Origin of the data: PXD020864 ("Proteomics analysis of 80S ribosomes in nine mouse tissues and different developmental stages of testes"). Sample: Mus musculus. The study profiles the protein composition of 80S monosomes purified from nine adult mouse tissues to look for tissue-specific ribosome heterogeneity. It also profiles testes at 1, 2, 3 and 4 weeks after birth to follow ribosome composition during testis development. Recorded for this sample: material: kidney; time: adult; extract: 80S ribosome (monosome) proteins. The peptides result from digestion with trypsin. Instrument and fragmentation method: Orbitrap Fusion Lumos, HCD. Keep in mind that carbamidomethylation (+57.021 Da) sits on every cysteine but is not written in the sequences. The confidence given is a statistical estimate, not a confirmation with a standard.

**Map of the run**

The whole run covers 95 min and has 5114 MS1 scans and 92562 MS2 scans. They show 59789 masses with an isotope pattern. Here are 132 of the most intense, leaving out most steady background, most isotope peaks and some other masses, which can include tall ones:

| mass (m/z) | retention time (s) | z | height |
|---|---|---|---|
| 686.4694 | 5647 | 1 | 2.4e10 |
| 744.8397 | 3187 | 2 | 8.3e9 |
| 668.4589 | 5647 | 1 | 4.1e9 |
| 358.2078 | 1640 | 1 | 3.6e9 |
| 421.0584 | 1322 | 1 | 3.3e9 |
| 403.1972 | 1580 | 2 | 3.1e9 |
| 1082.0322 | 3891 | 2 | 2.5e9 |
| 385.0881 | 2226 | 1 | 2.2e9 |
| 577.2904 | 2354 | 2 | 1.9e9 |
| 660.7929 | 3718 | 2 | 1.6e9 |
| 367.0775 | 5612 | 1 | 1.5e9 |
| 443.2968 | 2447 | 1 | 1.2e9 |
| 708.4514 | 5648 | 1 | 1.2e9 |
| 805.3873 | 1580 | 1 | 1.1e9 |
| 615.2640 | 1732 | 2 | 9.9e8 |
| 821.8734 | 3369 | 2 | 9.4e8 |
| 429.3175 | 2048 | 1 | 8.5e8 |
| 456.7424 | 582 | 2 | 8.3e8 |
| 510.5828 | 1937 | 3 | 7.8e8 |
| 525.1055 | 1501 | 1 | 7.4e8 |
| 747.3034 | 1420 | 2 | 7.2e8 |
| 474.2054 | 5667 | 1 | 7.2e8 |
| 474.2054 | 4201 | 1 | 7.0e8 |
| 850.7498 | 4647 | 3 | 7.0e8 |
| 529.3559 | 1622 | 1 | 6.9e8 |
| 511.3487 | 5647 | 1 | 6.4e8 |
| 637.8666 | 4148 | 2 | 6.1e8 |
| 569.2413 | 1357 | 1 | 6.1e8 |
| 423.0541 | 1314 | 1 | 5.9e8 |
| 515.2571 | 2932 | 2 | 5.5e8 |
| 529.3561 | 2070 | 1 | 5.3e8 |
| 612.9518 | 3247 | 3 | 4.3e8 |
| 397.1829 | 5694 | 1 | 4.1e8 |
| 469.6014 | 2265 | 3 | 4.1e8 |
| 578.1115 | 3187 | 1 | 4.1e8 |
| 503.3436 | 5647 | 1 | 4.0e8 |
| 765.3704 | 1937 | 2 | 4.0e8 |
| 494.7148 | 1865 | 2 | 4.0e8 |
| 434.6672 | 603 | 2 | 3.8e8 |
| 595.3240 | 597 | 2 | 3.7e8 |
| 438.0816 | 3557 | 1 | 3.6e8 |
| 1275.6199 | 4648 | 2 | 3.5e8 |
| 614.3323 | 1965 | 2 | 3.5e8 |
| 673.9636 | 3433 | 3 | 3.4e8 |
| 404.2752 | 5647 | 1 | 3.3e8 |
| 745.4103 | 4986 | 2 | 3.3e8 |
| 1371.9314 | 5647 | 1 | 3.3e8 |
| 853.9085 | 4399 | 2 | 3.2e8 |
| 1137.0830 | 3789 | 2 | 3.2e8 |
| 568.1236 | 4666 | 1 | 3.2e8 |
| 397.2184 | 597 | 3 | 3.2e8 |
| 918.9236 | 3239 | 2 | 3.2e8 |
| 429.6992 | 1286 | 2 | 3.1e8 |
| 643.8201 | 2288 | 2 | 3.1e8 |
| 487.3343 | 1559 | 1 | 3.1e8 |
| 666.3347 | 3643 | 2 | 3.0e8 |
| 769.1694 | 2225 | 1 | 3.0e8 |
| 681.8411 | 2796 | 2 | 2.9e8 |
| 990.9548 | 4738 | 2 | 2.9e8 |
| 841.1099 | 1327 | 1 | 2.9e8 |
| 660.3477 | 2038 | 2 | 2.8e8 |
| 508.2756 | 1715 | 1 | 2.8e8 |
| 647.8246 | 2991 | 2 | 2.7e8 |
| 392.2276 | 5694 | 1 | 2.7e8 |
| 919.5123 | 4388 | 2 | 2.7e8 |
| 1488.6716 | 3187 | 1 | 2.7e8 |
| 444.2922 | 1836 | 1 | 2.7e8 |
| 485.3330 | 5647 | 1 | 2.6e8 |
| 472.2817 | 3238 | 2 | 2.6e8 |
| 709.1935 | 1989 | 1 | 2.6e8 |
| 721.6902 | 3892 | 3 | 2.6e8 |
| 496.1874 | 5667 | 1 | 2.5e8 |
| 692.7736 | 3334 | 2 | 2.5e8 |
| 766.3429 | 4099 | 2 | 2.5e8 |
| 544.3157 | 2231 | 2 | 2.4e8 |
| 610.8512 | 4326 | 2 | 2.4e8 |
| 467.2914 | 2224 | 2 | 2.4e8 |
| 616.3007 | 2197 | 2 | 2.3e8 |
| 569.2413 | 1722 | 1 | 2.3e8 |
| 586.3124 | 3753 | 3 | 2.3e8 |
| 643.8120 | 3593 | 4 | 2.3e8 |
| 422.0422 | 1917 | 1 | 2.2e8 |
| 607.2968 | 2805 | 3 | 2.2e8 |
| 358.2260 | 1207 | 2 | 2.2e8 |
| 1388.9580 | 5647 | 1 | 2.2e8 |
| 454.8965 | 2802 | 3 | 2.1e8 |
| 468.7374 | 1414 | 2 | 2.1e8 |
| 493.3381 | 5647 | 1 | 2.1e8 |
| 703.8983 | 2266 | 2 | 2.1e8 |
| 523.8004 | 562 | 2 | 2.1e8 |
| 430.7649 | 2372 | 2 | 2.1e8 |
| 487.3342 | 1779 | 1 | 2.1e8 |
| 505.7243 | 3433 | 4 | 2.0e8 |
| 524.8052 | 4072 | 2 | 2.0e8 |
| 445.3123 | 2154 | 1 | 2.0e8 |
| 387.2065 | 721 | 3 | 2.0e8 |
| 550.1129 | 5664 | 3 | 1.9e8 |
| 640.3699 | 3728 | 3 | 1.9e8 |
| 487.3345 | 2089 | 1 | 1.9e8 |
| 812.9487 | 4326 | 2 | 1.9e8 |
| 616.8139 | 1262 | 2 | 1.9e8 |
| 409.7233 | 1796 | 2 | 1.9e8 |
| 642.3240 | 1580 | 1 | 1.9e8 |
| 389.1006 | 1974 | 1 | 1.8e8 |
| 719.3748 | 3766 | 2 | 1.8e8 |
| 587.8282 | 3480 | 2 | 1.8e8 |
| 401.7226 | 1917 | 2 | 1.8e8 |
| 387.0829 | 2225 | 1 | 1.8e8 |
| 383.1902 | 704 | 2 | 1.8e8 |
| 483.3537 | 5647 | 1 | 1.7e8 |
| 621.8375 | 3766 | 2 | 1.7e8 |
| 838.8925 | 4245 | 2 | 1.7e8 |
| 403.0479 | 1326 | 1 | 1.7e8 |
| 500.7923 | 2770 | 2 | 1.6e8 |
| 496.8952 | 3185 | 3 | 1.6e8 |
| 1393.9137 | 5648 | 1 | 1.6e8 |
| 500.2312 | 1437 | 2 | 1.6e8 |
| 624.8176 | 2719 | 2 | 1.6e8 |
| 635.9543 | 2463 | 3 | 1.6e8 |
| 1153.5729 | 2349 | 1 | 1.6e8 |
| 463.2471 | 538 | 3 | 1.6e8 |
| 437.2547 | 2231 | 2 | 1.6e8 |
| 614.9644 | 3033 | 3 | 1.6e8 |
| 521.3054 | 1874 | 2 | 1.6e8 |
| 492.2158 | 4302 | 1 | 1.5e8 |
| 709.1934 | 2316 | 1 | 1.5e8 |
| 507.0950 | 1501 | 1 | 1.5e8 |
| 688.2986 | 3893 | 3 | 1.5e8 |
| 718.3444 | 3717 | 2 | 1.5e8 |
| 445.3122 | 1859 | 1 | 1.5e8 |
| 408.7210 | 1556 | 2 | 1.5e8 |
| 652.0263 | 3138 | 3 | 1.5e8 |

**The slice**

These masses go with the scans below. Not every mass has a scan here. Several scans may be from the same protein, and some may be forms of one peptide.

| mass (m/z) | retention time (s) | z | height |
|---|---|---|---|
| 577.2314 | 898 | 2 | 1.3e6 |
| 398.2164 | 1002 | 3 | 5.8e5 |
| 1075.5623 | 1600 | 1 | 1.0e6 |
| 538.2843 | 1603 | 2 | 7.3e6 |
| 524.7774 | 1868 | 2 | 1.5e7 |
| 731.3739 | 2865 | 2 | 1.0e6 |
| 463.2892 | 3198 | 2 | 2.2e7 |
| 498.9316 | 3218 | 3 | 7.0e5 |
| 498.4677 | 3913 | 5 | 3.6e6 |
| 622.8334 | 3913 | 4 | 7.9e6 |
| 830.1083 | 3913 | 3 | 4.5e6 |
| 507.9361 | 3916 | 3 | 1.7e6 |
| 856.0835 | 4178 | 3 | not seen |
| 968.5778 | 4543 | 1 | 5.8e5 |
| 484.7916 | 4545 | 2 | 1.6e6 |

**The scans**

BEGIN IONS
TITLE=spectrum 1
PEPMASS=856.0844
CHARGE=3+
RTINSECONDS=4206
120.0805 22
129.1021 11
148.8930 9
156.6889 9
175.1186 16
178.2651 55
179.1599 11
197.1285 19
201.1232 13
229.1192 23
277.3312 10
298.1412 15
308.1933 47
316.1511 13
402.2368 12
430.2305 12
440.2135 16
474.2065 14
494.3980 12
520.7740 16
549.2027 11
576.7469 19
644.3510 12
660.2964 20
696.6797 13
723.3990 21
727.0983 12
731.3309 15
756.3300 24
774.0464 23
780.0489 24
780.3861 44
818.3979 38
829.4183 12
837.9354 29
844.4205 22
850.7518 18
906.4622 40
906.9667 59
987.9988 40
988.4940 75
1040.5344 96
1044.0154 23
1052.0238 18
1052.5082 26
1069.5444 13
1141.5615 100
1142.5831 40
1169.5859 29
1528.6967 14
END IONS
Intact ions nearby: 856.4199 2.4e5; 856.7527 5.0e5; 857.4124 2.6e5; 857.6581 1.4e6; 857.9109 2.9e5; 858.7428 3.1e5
Peak identities:
  988.49 y15^2 13C
  906.97 y14^2 13C
  988.00 y15^2
  906.46 y14^2
  837.94 y13^2
  229.12 b2
  120.08 F immonium
  723.40 y6
  1052.02 y16^2
  175.12 y1
  298.14 b3-H2O
  316.15 b3
  201.12 a2
  829.42 y13-NH3^2
Peptide call: IDSFQYHNDFIYWLTPHGRR selected as M+1
Conf.: 0.90
Competing matches: none close

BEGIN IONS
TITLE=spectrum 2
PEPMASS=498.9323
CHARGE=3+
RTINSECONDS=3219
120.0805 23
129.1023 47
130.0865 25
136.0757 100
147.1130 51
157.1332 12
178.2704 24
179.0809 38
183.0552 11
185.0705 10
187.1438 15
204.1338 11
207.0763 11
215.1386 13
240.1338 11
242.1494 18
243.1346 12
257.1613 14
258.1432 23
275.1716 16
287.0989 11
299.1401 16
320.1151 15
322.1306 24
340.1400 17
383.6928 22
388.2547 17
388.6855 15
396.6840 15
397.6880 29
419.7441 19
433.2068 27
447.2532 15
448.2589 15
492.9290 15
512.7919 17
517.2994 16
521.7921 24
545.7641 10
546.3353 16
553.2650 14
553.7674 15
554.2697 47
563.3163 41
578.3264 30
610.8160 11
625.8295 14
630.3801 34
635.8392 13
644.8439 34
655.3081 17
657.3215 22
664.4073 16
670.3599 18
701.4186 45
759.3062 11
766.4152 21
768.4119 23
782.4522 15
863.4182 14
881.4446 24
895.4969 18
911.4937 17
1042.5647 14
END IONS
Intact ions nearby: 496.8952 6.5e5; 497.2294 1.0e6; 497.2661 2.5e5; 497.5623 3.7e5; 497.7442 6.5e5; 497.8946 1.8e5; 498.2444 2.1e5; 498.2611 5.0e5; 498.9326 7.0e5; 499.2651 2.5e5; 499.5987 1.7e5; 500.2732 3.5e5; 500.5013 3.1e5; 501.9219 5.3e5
Peak identities:
  147.11 y1
  129.10 y1-H2O
  554.27 b9^2
  701.42 y6
  630.38 y5
  578.33 y10^2
  397.69 b6^2
  433.21 b7^2
  130.09 y1-NH3
  322.13 b2-H2O
  521.79 y9^2
  258.14 y2-NH3
  120.08 F immonium
  657.32 b5
  419.74 y7^2
  670.36 y11-H2O^2
  895.50 y8
  242.15 internal-IQ
  340.14 b2
  512.79 y9-H2O^2
  388.25 y3
  517.30 y4
  275.17 y2
  388.69 b6-H2O^2
  492.93 p-H2O^3
  448.26 y8^2
  1042.56 y9
  257.16 y2-H2O
  215.14 internal-LE-CO
  243.13 internal-LE
  610.82 b10^2
Peptide call: HW(ox)LFGHALEIQK
Conf.: 0.70
Competing matches: none close

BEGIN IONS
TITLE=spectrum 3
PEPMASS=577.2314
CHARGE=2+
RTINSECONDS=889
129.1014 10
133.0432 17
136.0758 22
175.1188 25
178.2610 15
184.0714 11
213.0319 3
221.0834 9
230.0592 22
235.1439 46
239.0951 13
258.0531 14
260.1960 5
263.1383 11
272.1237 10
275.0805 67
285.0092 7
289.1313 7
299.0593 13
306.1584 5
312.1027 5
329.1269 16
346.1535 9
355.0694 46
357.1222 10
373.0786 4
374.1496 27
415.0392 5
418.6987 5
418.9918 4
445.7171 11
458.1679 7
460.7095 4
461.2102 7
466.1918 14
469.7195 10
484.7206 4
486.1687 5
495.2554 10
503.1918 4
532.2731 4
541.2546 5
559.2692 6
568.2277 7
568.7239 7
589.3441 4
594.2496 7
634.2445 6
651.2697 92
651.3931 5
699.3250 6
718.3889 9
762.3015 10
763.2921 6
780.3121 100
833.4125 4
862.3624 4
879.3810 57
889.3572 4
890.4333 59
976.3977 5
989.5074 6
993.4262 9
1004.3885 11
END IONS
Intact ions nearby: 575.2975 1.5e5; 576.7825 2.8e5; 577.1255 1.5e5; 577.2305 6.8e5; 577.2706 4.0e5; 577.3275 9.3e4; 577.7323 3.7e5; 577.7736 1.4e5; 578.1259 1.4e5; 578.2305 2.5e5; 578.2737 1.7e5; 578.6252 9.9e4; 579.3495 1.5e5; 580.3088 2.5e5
Peak identities:
  780.31 y6
  651.27 y5
  275.08 b2
  879.38 y7
  374.15 b3
  175.12 y1
  133.04 a1
  258.05 b2-NH3
  466.19 y3
  357.12 b3-NH3
  762.30 y6-H2O
  346.15 a3
  993.43 y8
  568.72 p-H2O^2 13C
  568.23 p-H2O^2
  289.13 y2-NH3
  594.25 y4
  763.29 y6-NH3
  634.24 y5-NH3
  306.16 y2
  486.17 b4-NH3
  976.40 y8-NH3
  862.36 y7-NH3
  503.19 b4
Peptide call: CNVEGQCMR
Conf.: 0.99
Competing matches: none close

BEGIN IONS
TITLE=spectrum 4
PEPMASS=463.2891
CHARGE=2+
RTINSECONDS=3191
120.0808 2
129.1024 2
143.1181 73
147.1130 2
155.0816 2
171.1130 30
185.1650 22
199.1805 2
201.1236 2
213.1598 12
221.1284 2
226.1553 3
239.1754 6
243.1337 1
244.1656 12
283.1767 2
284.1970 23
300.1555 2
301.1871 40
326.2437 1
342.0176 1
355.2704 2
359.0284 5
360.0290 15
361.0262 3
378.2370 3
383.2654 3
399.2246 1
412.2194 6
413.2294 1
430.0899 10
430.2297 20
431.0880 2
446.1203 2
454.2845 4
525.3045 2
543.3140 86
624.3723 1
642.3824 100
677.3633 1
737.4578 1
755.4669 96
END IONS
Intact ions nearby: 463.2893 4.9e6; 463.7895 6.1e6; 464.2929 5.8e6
Peak identities:
  642.38 y6
  755.47 y7
  543.31 y5
  143.12 a2
  301.19 y3
  171.11 b2
  284.20 b3
  185.17 internal-LV-CO
  430.23 y4
  244.17 y2
  213.16 internal-LV
  412.22 y4-H2O
  454.28 p-H2O^2
  378.24 y7^2
  226.16 y2-H2O
  383.27 b4
  147.11 y1
  129.10 y1-H2O
  283.18 y3-H2O
  300.16 internal-LEG
  355.27 a4
  525.30 y5-H2O
  155.08 internal-GP
  624.37 y6-H2O
  326.24 internal-LLV
  399.22 internal-VLEG
  737.46 y7-H2O
  243.13 internal-LE
Peptide call: GLLVLEGPK
Conf.: 0.99
Competing matches: none close

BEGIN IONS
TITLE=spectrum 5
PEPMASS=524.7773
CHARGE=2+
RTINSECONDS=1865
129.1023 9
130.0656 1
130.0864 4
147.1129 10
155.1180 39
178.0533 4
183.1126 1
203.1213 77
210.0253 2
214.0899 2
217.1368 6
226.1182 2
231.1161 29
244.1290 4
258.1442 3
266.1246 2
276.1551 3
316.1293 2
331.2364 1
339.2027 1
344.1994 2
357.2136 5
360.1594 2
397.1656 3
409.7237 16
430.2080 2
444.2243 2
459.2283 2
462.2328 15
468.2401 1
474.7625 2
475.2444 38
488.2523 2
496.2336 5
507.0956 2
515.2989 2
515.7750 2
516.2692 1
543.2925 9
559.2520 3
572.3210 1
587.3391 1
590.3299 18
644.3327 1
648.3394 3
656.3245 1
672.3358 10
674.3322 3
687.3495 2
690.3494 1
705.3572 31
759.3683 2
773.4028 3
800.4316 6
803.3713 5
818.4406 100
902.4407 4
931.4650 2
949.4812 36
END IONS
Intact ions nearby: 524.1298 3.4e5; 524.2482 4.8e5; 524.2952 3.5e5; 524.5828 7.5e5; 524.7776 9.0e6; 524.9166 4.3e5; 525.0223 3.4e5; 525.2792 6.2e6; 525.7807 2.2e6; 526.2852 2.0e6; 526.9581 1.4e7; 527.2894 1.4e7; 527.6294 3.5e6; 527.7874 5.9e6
Peak identities:
  818.44 y6
  203.12 a2
  475.24 y7^2
  949.48 y7
  705.36 y5
  231.12 b2
  590.33 y4
  409.72 y6^2
  462.23 y3
  147.11 y1
  129.10 y1-H2O
  543.29 internal-LDKW
  800.43 y6-H2O
  357.21 internal-LDK
  902.44 b7
  130.09 y1-NH3
  244.13 internal-DK
  276.16 y2
  773.40 b6
  559.25 internal-DKWE
  258.14 y2-H2O
  444.22 y3-H2O
  488.25 internal-MLDK
  360.16 internal-MLD
  687.35 y5-H2O
  459.23 b4
  931.47 y7-H2O
  316.13 internal-WE
  430.21 internal-DKW
  344.20 b3
  515.78 p-H2O^2
  572.32 y4-H2O
  516.27 p-NH3^2
Peptide call: VMLDKWEK
Conf.: 0.99
Competing matches: none close

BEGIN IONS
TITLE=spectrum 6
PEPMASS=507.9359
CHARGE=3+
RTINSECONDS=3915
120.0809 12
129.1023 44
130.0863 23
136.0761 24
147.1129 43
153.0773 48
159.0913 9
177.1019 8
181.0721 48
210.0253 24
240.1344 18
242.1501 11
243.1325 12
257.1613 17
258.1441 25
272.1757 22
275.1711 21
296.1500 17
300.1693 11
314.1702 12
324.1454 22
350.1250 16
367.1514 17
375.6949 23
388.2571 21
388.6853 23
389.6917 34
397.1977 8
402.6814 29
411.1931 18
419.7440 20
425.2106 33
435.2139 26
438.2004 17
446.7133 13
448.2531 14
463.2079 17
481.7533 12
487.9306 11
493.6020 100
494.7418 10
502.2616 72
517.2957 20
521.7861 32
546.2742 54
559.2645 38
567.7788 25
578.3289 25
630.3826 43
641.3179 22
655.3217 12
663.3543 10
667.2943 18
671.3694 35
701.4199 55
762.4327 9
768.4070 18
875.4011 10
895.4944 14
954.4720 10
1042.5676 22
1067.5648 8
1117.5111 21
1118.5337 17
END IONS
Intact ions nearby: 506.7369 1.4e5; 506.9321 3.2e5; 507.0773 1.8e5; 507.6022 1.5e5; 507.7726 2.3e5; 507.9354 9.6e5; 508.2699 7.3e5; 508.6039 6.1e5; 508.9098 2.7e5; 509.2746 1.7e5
Peak identities:
  502.26 p-NH3^3
  701.42 y6
  181.07 b1
  153.08 a1
  129.10 y1-H2O
  630.38 y5
  147.11 y1
  671.37 y11^2
  521.79 y9^2
  567.78 b9^2
  578.33 y10^2
  258.14 y2-NH3
  130.09 y1-NH3
  272.18 internal-WL-CO
  1042.57 y9
  275.17 y2
  388.26 y3
  419.74 y7^2
  517.30 y4
  411.19 b6^2
  257.16 y2-H2O
  367.15 b2
  895.49 y8
  448.25 y8^2
  446.71 b7^2
  243.13 internal-LE
  120.08 F immonium
  314.17 internal-ALE
  300.17 internal-WL
  242.15 internal-IQ
  159.09 W immonium
Peptide call: (carb)-HWLFGHALEIQK
Conf.: 0.85
Competing matches: none close

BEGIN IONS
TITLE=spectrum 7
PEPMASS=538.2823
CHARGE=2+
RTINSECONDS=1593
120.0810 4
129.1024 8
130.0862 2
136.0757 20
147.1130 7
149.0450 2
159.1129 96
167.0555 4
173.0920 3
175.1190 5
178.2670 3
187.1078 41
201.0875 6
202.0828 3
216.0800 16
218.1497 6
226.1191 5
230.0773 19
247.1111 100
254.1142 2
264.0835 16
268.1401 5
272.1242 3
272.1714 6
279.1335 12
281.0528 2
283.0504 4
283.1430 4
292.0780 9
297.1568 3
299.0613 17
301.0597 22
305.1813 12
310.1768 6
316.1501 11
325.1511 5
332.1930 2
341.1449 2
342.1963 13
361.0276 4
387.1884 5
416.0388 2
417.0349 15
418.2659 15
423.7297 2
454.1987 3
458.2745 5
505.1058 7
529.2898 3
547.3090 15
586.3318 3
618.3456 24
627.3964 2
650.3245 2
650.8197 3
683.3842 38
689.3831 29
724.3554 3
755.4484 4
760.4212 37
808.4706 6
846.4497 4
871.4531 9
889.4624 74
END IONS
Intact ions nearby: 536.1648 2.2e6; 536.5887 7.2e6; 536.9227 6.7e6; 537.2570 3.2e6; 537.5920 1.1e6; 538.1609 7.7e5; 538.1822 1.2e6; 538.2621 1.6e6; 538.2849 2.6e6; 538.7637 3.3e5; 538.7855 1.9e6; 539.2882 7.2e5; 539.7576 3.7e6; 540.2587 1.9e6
Peak identities:
  159.11 a2
  889.46 y9
  187.11 b2
  760.42 y8
  689.38 y7
  618.35 y6
  547.31 y5
  418.27 y4
  305.18 y3
  316.15 b3
  871.45 y9-H2O
  129.10 y1-H2O
  147.11 y1
  218.15 y2
  201.09 internal-EA
  387.19 b4
  272.12 internal-EAA
  173.09 internal-EA-CO
  254.11 internal-EAA-H2O
  130.09 y1-NH3
Peptide call: SVEAAAELSAK
Conf.: 0.99
Competing matches: none close

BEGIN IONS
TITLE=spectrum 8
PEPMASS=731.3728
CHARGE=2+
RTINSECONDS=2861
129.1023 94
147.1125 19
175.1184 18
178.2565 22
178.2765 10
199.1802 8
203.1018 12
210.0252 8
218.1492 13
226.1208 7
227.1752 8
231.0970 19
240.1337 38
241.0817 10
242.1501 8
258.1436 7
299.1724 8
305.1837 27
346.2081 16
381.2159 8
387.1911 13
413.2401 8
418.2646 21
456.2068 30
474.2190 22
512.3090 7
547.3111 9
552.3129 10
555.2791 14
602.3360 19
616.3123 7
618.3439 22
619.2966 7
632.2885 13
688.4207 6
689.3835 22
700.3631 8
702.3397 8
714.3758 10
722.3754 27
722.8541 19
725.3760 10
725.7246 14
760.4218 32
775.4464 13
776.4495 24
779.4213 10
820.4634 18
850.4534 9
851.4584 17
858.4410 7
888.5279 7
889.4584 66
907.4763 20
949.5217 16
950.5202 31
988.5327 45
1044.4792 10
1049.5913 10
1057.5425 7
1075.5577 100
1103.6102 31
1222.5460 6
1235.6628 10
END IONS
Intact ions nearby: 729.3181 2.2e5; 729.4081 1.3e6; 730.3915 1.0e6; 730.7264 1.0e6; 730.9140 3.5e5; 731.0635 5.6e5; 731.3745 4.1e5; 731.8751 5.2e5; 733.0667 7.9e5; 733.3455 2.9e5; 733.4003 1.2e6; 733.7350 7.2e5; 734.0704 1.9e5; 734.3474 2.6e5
Compared with scan 7, the neutral mass is about 386.18 Da heavier. The peaks in common include scan 7's y2, y3, y4, y5, y6, y7, y8 and y9. Moved by the same mass: scan 7's b3 to 702.34 (b6 here).
Peak identities:
  1075.56 y11
  129.10 y1-H2O
  889.46 y9
  988.53 y10
  240.13 internal-EK-H2O
  760.42 y8
  456.21 b4-H2O
  722.38 p-H2O^2
  305.18 y3
  474.22 b4
  689.38 y7
  618.34 y6
  418.26 y4
  602.34 y12^2
  722.85 p-NH3^2
  147.11 y1
  231.10 a2
  555.28 b5-H2O
  218.15 y2
  387.19 b3
  1044.48 b10
  241.08 b2-H2O
  547.31 y5
  702.34 b6
  258.14 internal-EK
  1057.54 y11-H2O
Peptide call: (ac)-SEKSVEAAAELSAK
Conf.: 0.99
Competing matches: none close
Probable second peptide in the scan: ILDAVVAQEPLHR, charge 2, m/z 730.92; its peaks: y1 175.12, b2 227.18, b4 413.24, b5 512.31, y6 779.42, y7 850.45, y8 949.52

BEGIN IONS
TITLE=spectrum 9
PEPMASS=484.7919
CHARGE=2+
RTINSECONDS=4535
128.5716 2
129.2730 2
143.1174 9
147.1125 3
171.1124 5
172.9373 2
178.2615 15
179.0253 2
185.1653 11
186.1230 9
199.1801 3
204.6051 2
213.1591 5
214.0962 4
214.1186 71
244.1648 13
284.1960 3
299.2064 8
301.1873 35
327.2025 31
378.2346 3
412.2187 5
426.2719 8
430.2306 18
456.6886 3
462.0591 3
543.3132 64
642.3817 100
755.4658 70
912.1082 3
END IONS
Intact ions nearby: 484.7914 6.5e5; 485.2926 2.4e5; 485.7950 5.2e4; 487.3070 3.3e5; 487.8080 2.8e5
Relative to scan 4, the neutral mass is about 43.01 Da heavier. Recurring here: that scan's y1, y2, y3, y4, y5, y6, y7 and y7^2. Moved by the same mass: scan 4's b2 to 214.12, b3 to 327.20, b4 to 426.27.
Peak identities:
  642.38 y6
  214.12 b2
  755.47 y7
  543.31 y5
  301.19 y3
  327.20 b3
  430.23 y4
  244.16 y2
  185.17 internal-LV-CO
  186.12 a2
  299.21 a3
  426.27 b4
  412.22 y4-H2O
  213.16 internal-LV
  378.23 y7^2
  147.11 y1
Peptide call: (carb)-GLLVLEGPK
Conf.: 0.85
Competing matches: none close

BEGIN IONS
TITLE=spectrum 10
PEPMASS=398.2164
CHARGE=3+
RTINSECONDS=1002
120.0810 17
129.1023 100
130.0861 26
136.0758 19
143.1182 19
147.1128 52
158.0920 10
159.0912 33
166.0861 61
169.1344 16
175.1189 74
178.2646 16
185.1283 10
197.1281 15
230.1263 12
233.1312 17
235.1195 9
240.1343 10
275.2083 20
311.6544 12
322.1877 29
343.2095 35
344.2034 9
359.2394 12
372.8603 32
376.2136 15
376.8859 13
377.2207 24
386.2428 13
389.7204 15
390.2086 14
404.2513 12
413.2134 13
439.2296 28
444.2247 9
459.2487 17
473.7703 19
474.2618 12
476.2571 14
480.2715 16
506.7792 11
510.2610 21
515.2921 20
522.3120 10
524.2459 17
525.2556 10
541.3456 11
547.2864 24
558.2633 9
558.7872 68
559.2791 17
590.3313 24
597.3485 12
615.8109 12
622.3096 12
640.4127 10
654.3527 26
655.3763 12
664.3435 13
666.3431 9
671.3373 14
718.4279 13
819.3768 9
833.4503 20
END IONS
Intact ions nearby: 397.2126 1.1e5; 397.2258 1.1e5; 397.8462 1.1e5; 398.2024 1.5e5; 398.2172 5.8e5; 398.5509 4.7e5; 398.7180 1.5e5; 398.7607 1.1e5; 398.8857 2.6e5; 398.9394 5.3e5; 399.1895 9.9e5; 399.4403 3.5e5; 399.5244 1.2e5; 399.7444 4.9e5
Peak identities:
  129.10 y1-H2O
  147.11 y1
  159.09 W immonium
  130.09 y1-NH3
  590.33 y4
  547.29 y8^2
  833.45 y6
  515.29 y8-CH4SO^2
  275.21 y2
  473.77 y7^2
  386.24 y3-H2O
  718.43 y5
  376.89 p-CH4SO^3
  404.25 y3
Peptide call: VM(ox)LDKWEKK
Conf.: 0.99
Competing matches: none close

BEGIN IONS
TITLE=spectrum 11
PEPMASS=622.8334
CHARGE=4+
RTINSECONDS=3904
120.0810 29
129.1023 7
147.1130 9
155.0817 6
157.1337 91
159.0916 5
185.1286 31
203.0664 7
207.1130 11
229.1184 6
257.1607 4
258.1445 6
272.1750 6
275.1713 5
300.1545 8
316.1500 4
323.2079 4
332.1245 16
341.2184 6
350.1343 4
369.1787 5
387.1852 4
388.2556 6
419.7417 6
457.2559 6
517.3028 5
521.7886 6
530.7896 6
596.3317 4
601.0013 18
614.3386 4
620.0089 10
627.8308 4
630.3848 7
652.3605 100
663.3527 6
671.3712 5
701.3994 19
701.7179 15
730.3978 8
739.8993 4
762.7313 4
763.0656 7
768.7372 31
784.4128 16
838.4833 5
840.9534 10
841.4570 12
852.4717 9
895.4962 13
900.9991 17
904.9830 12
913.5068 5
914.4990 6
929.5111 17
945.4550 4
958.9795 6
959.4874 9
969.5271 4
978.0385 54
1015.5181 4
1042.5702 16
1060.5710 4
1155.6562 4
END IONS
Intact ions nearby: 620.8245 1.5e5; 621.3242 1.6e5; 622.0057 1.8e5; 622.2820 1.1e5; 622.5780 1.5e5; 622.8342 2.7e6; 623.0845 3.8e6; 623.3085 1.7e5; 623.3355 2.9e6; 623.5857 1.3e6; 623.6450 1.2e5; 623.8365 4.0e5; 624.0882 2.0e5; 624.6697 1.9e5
Compared with scan 6, this peptide measures about 966.52 Da heavier. Recurring here: that scan's y3, y4, y5, y7^2, y8, y9, y9^2 and y11^2.
Peak identities:
  652.36 y17^3
  157.13 a2
  978.04 y17^2
  185.13 b2
  768.74 y20^3
  120.08 F immonium
  601.00 y15^3
  901.00 y15^2
  929.51 y16^2
  1042.57 y9
  332.12 internal-DSF-H2O
  895.50 y8
  620.01 y16^3
  147.11 y1
  852.47 y14^2
  300.15 b3
  730.40 y19^3
  129.10 y1-H2O
  203.07 internal-DS
  630.38 y5
  155.08 internal-PG
  388.26 y3
  258.14 y2-NH3
  419.74 y7^2
  229.12 internal-LD
  521.79 y9^2
  275.17 y2
  838.48 y7
  159.09 W immonium
  671.37 y11^2
  517.30 y4
  369.18 b4-H2O
  1155.66 y10
  387.19 b4
  316.15 internal-LDS
  257.16 y2-H2O
  969.53 y17-NH3^2
  614.34 internal-PGPPKH
  739.90 y12^2
  350.13 internal-DSF
  323.21 internal-PPK
Peptide call: ALDSFPGPPKHWLFGHALEIQK
Conf.: 0.99
Competing matches: none close

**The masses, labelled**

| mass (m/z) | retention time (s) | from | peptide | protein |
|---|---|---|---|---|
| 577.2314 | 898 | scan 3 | CNVEGQCMR | Cdh16 |
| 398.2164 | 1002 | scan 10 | VM(ox)LDKWEKK | Cyp4b1 |
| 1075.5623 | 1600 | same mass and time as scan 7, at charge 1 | SVEAAAELSAK | Ptms |
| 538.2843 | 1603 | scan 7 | SVEAAAELSAK | Ptms |
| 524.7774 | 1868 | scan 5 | VMLDKWEK | Cyp4b1 (or a close relative) |
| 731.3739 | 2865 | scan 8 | (ac)-SEKSVEAAAELSAK | Ptms |
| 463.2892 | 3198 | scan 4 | GLLVLEGPK | Cyp4b1 |
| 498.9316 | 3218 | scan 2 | HW(ox)LFGHALEIQK (uncertain) | Cyp4b1, if the peptide is right |
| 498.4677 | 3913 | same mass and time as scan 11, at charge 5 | ALDSFPGPPKHWLFGHALEIQK | Cyp4b1 |
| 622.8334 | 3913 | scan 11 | ALDSFPGPPKHWLFGHALEIQK | Cyp4b1 |
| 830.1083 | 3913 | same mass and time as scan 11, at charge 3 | ALDSFPGPPKHWLFGHALEIQK | Cyp4b1 |
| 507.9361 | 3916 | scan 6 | (carb)-HWLFGHALEIQK | Cyp4b1 |
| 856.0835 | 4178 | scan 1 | IDSFQYHNDFIYWLTPHGRR selected as M+1 | Cyp4b1 |
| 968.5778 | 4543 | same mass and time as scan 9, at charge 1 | (carb)-GLLVLEGPK | Cyp4b1 |
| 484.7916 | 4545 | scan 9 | (carb)-GLLVLEGPK | Cyp4b1 |

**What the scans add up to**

- Scans 1, 4, 5, 6, 9, 10 and 11: 6 peptides of Cytochrome P450 4B1 (Cyp4b1, Q64462). These scans cover residues 42-63, 125-133, 163-171 and 226-245 of its 511 residues. 1 of the peptides could also come from a close relative. Scan 2 may belong here too.
- Scans 7 and 8: 2 peptides of Ptms protein (Ptms, Q66JR8). These scans cover residues 111-124 of its 211 residues.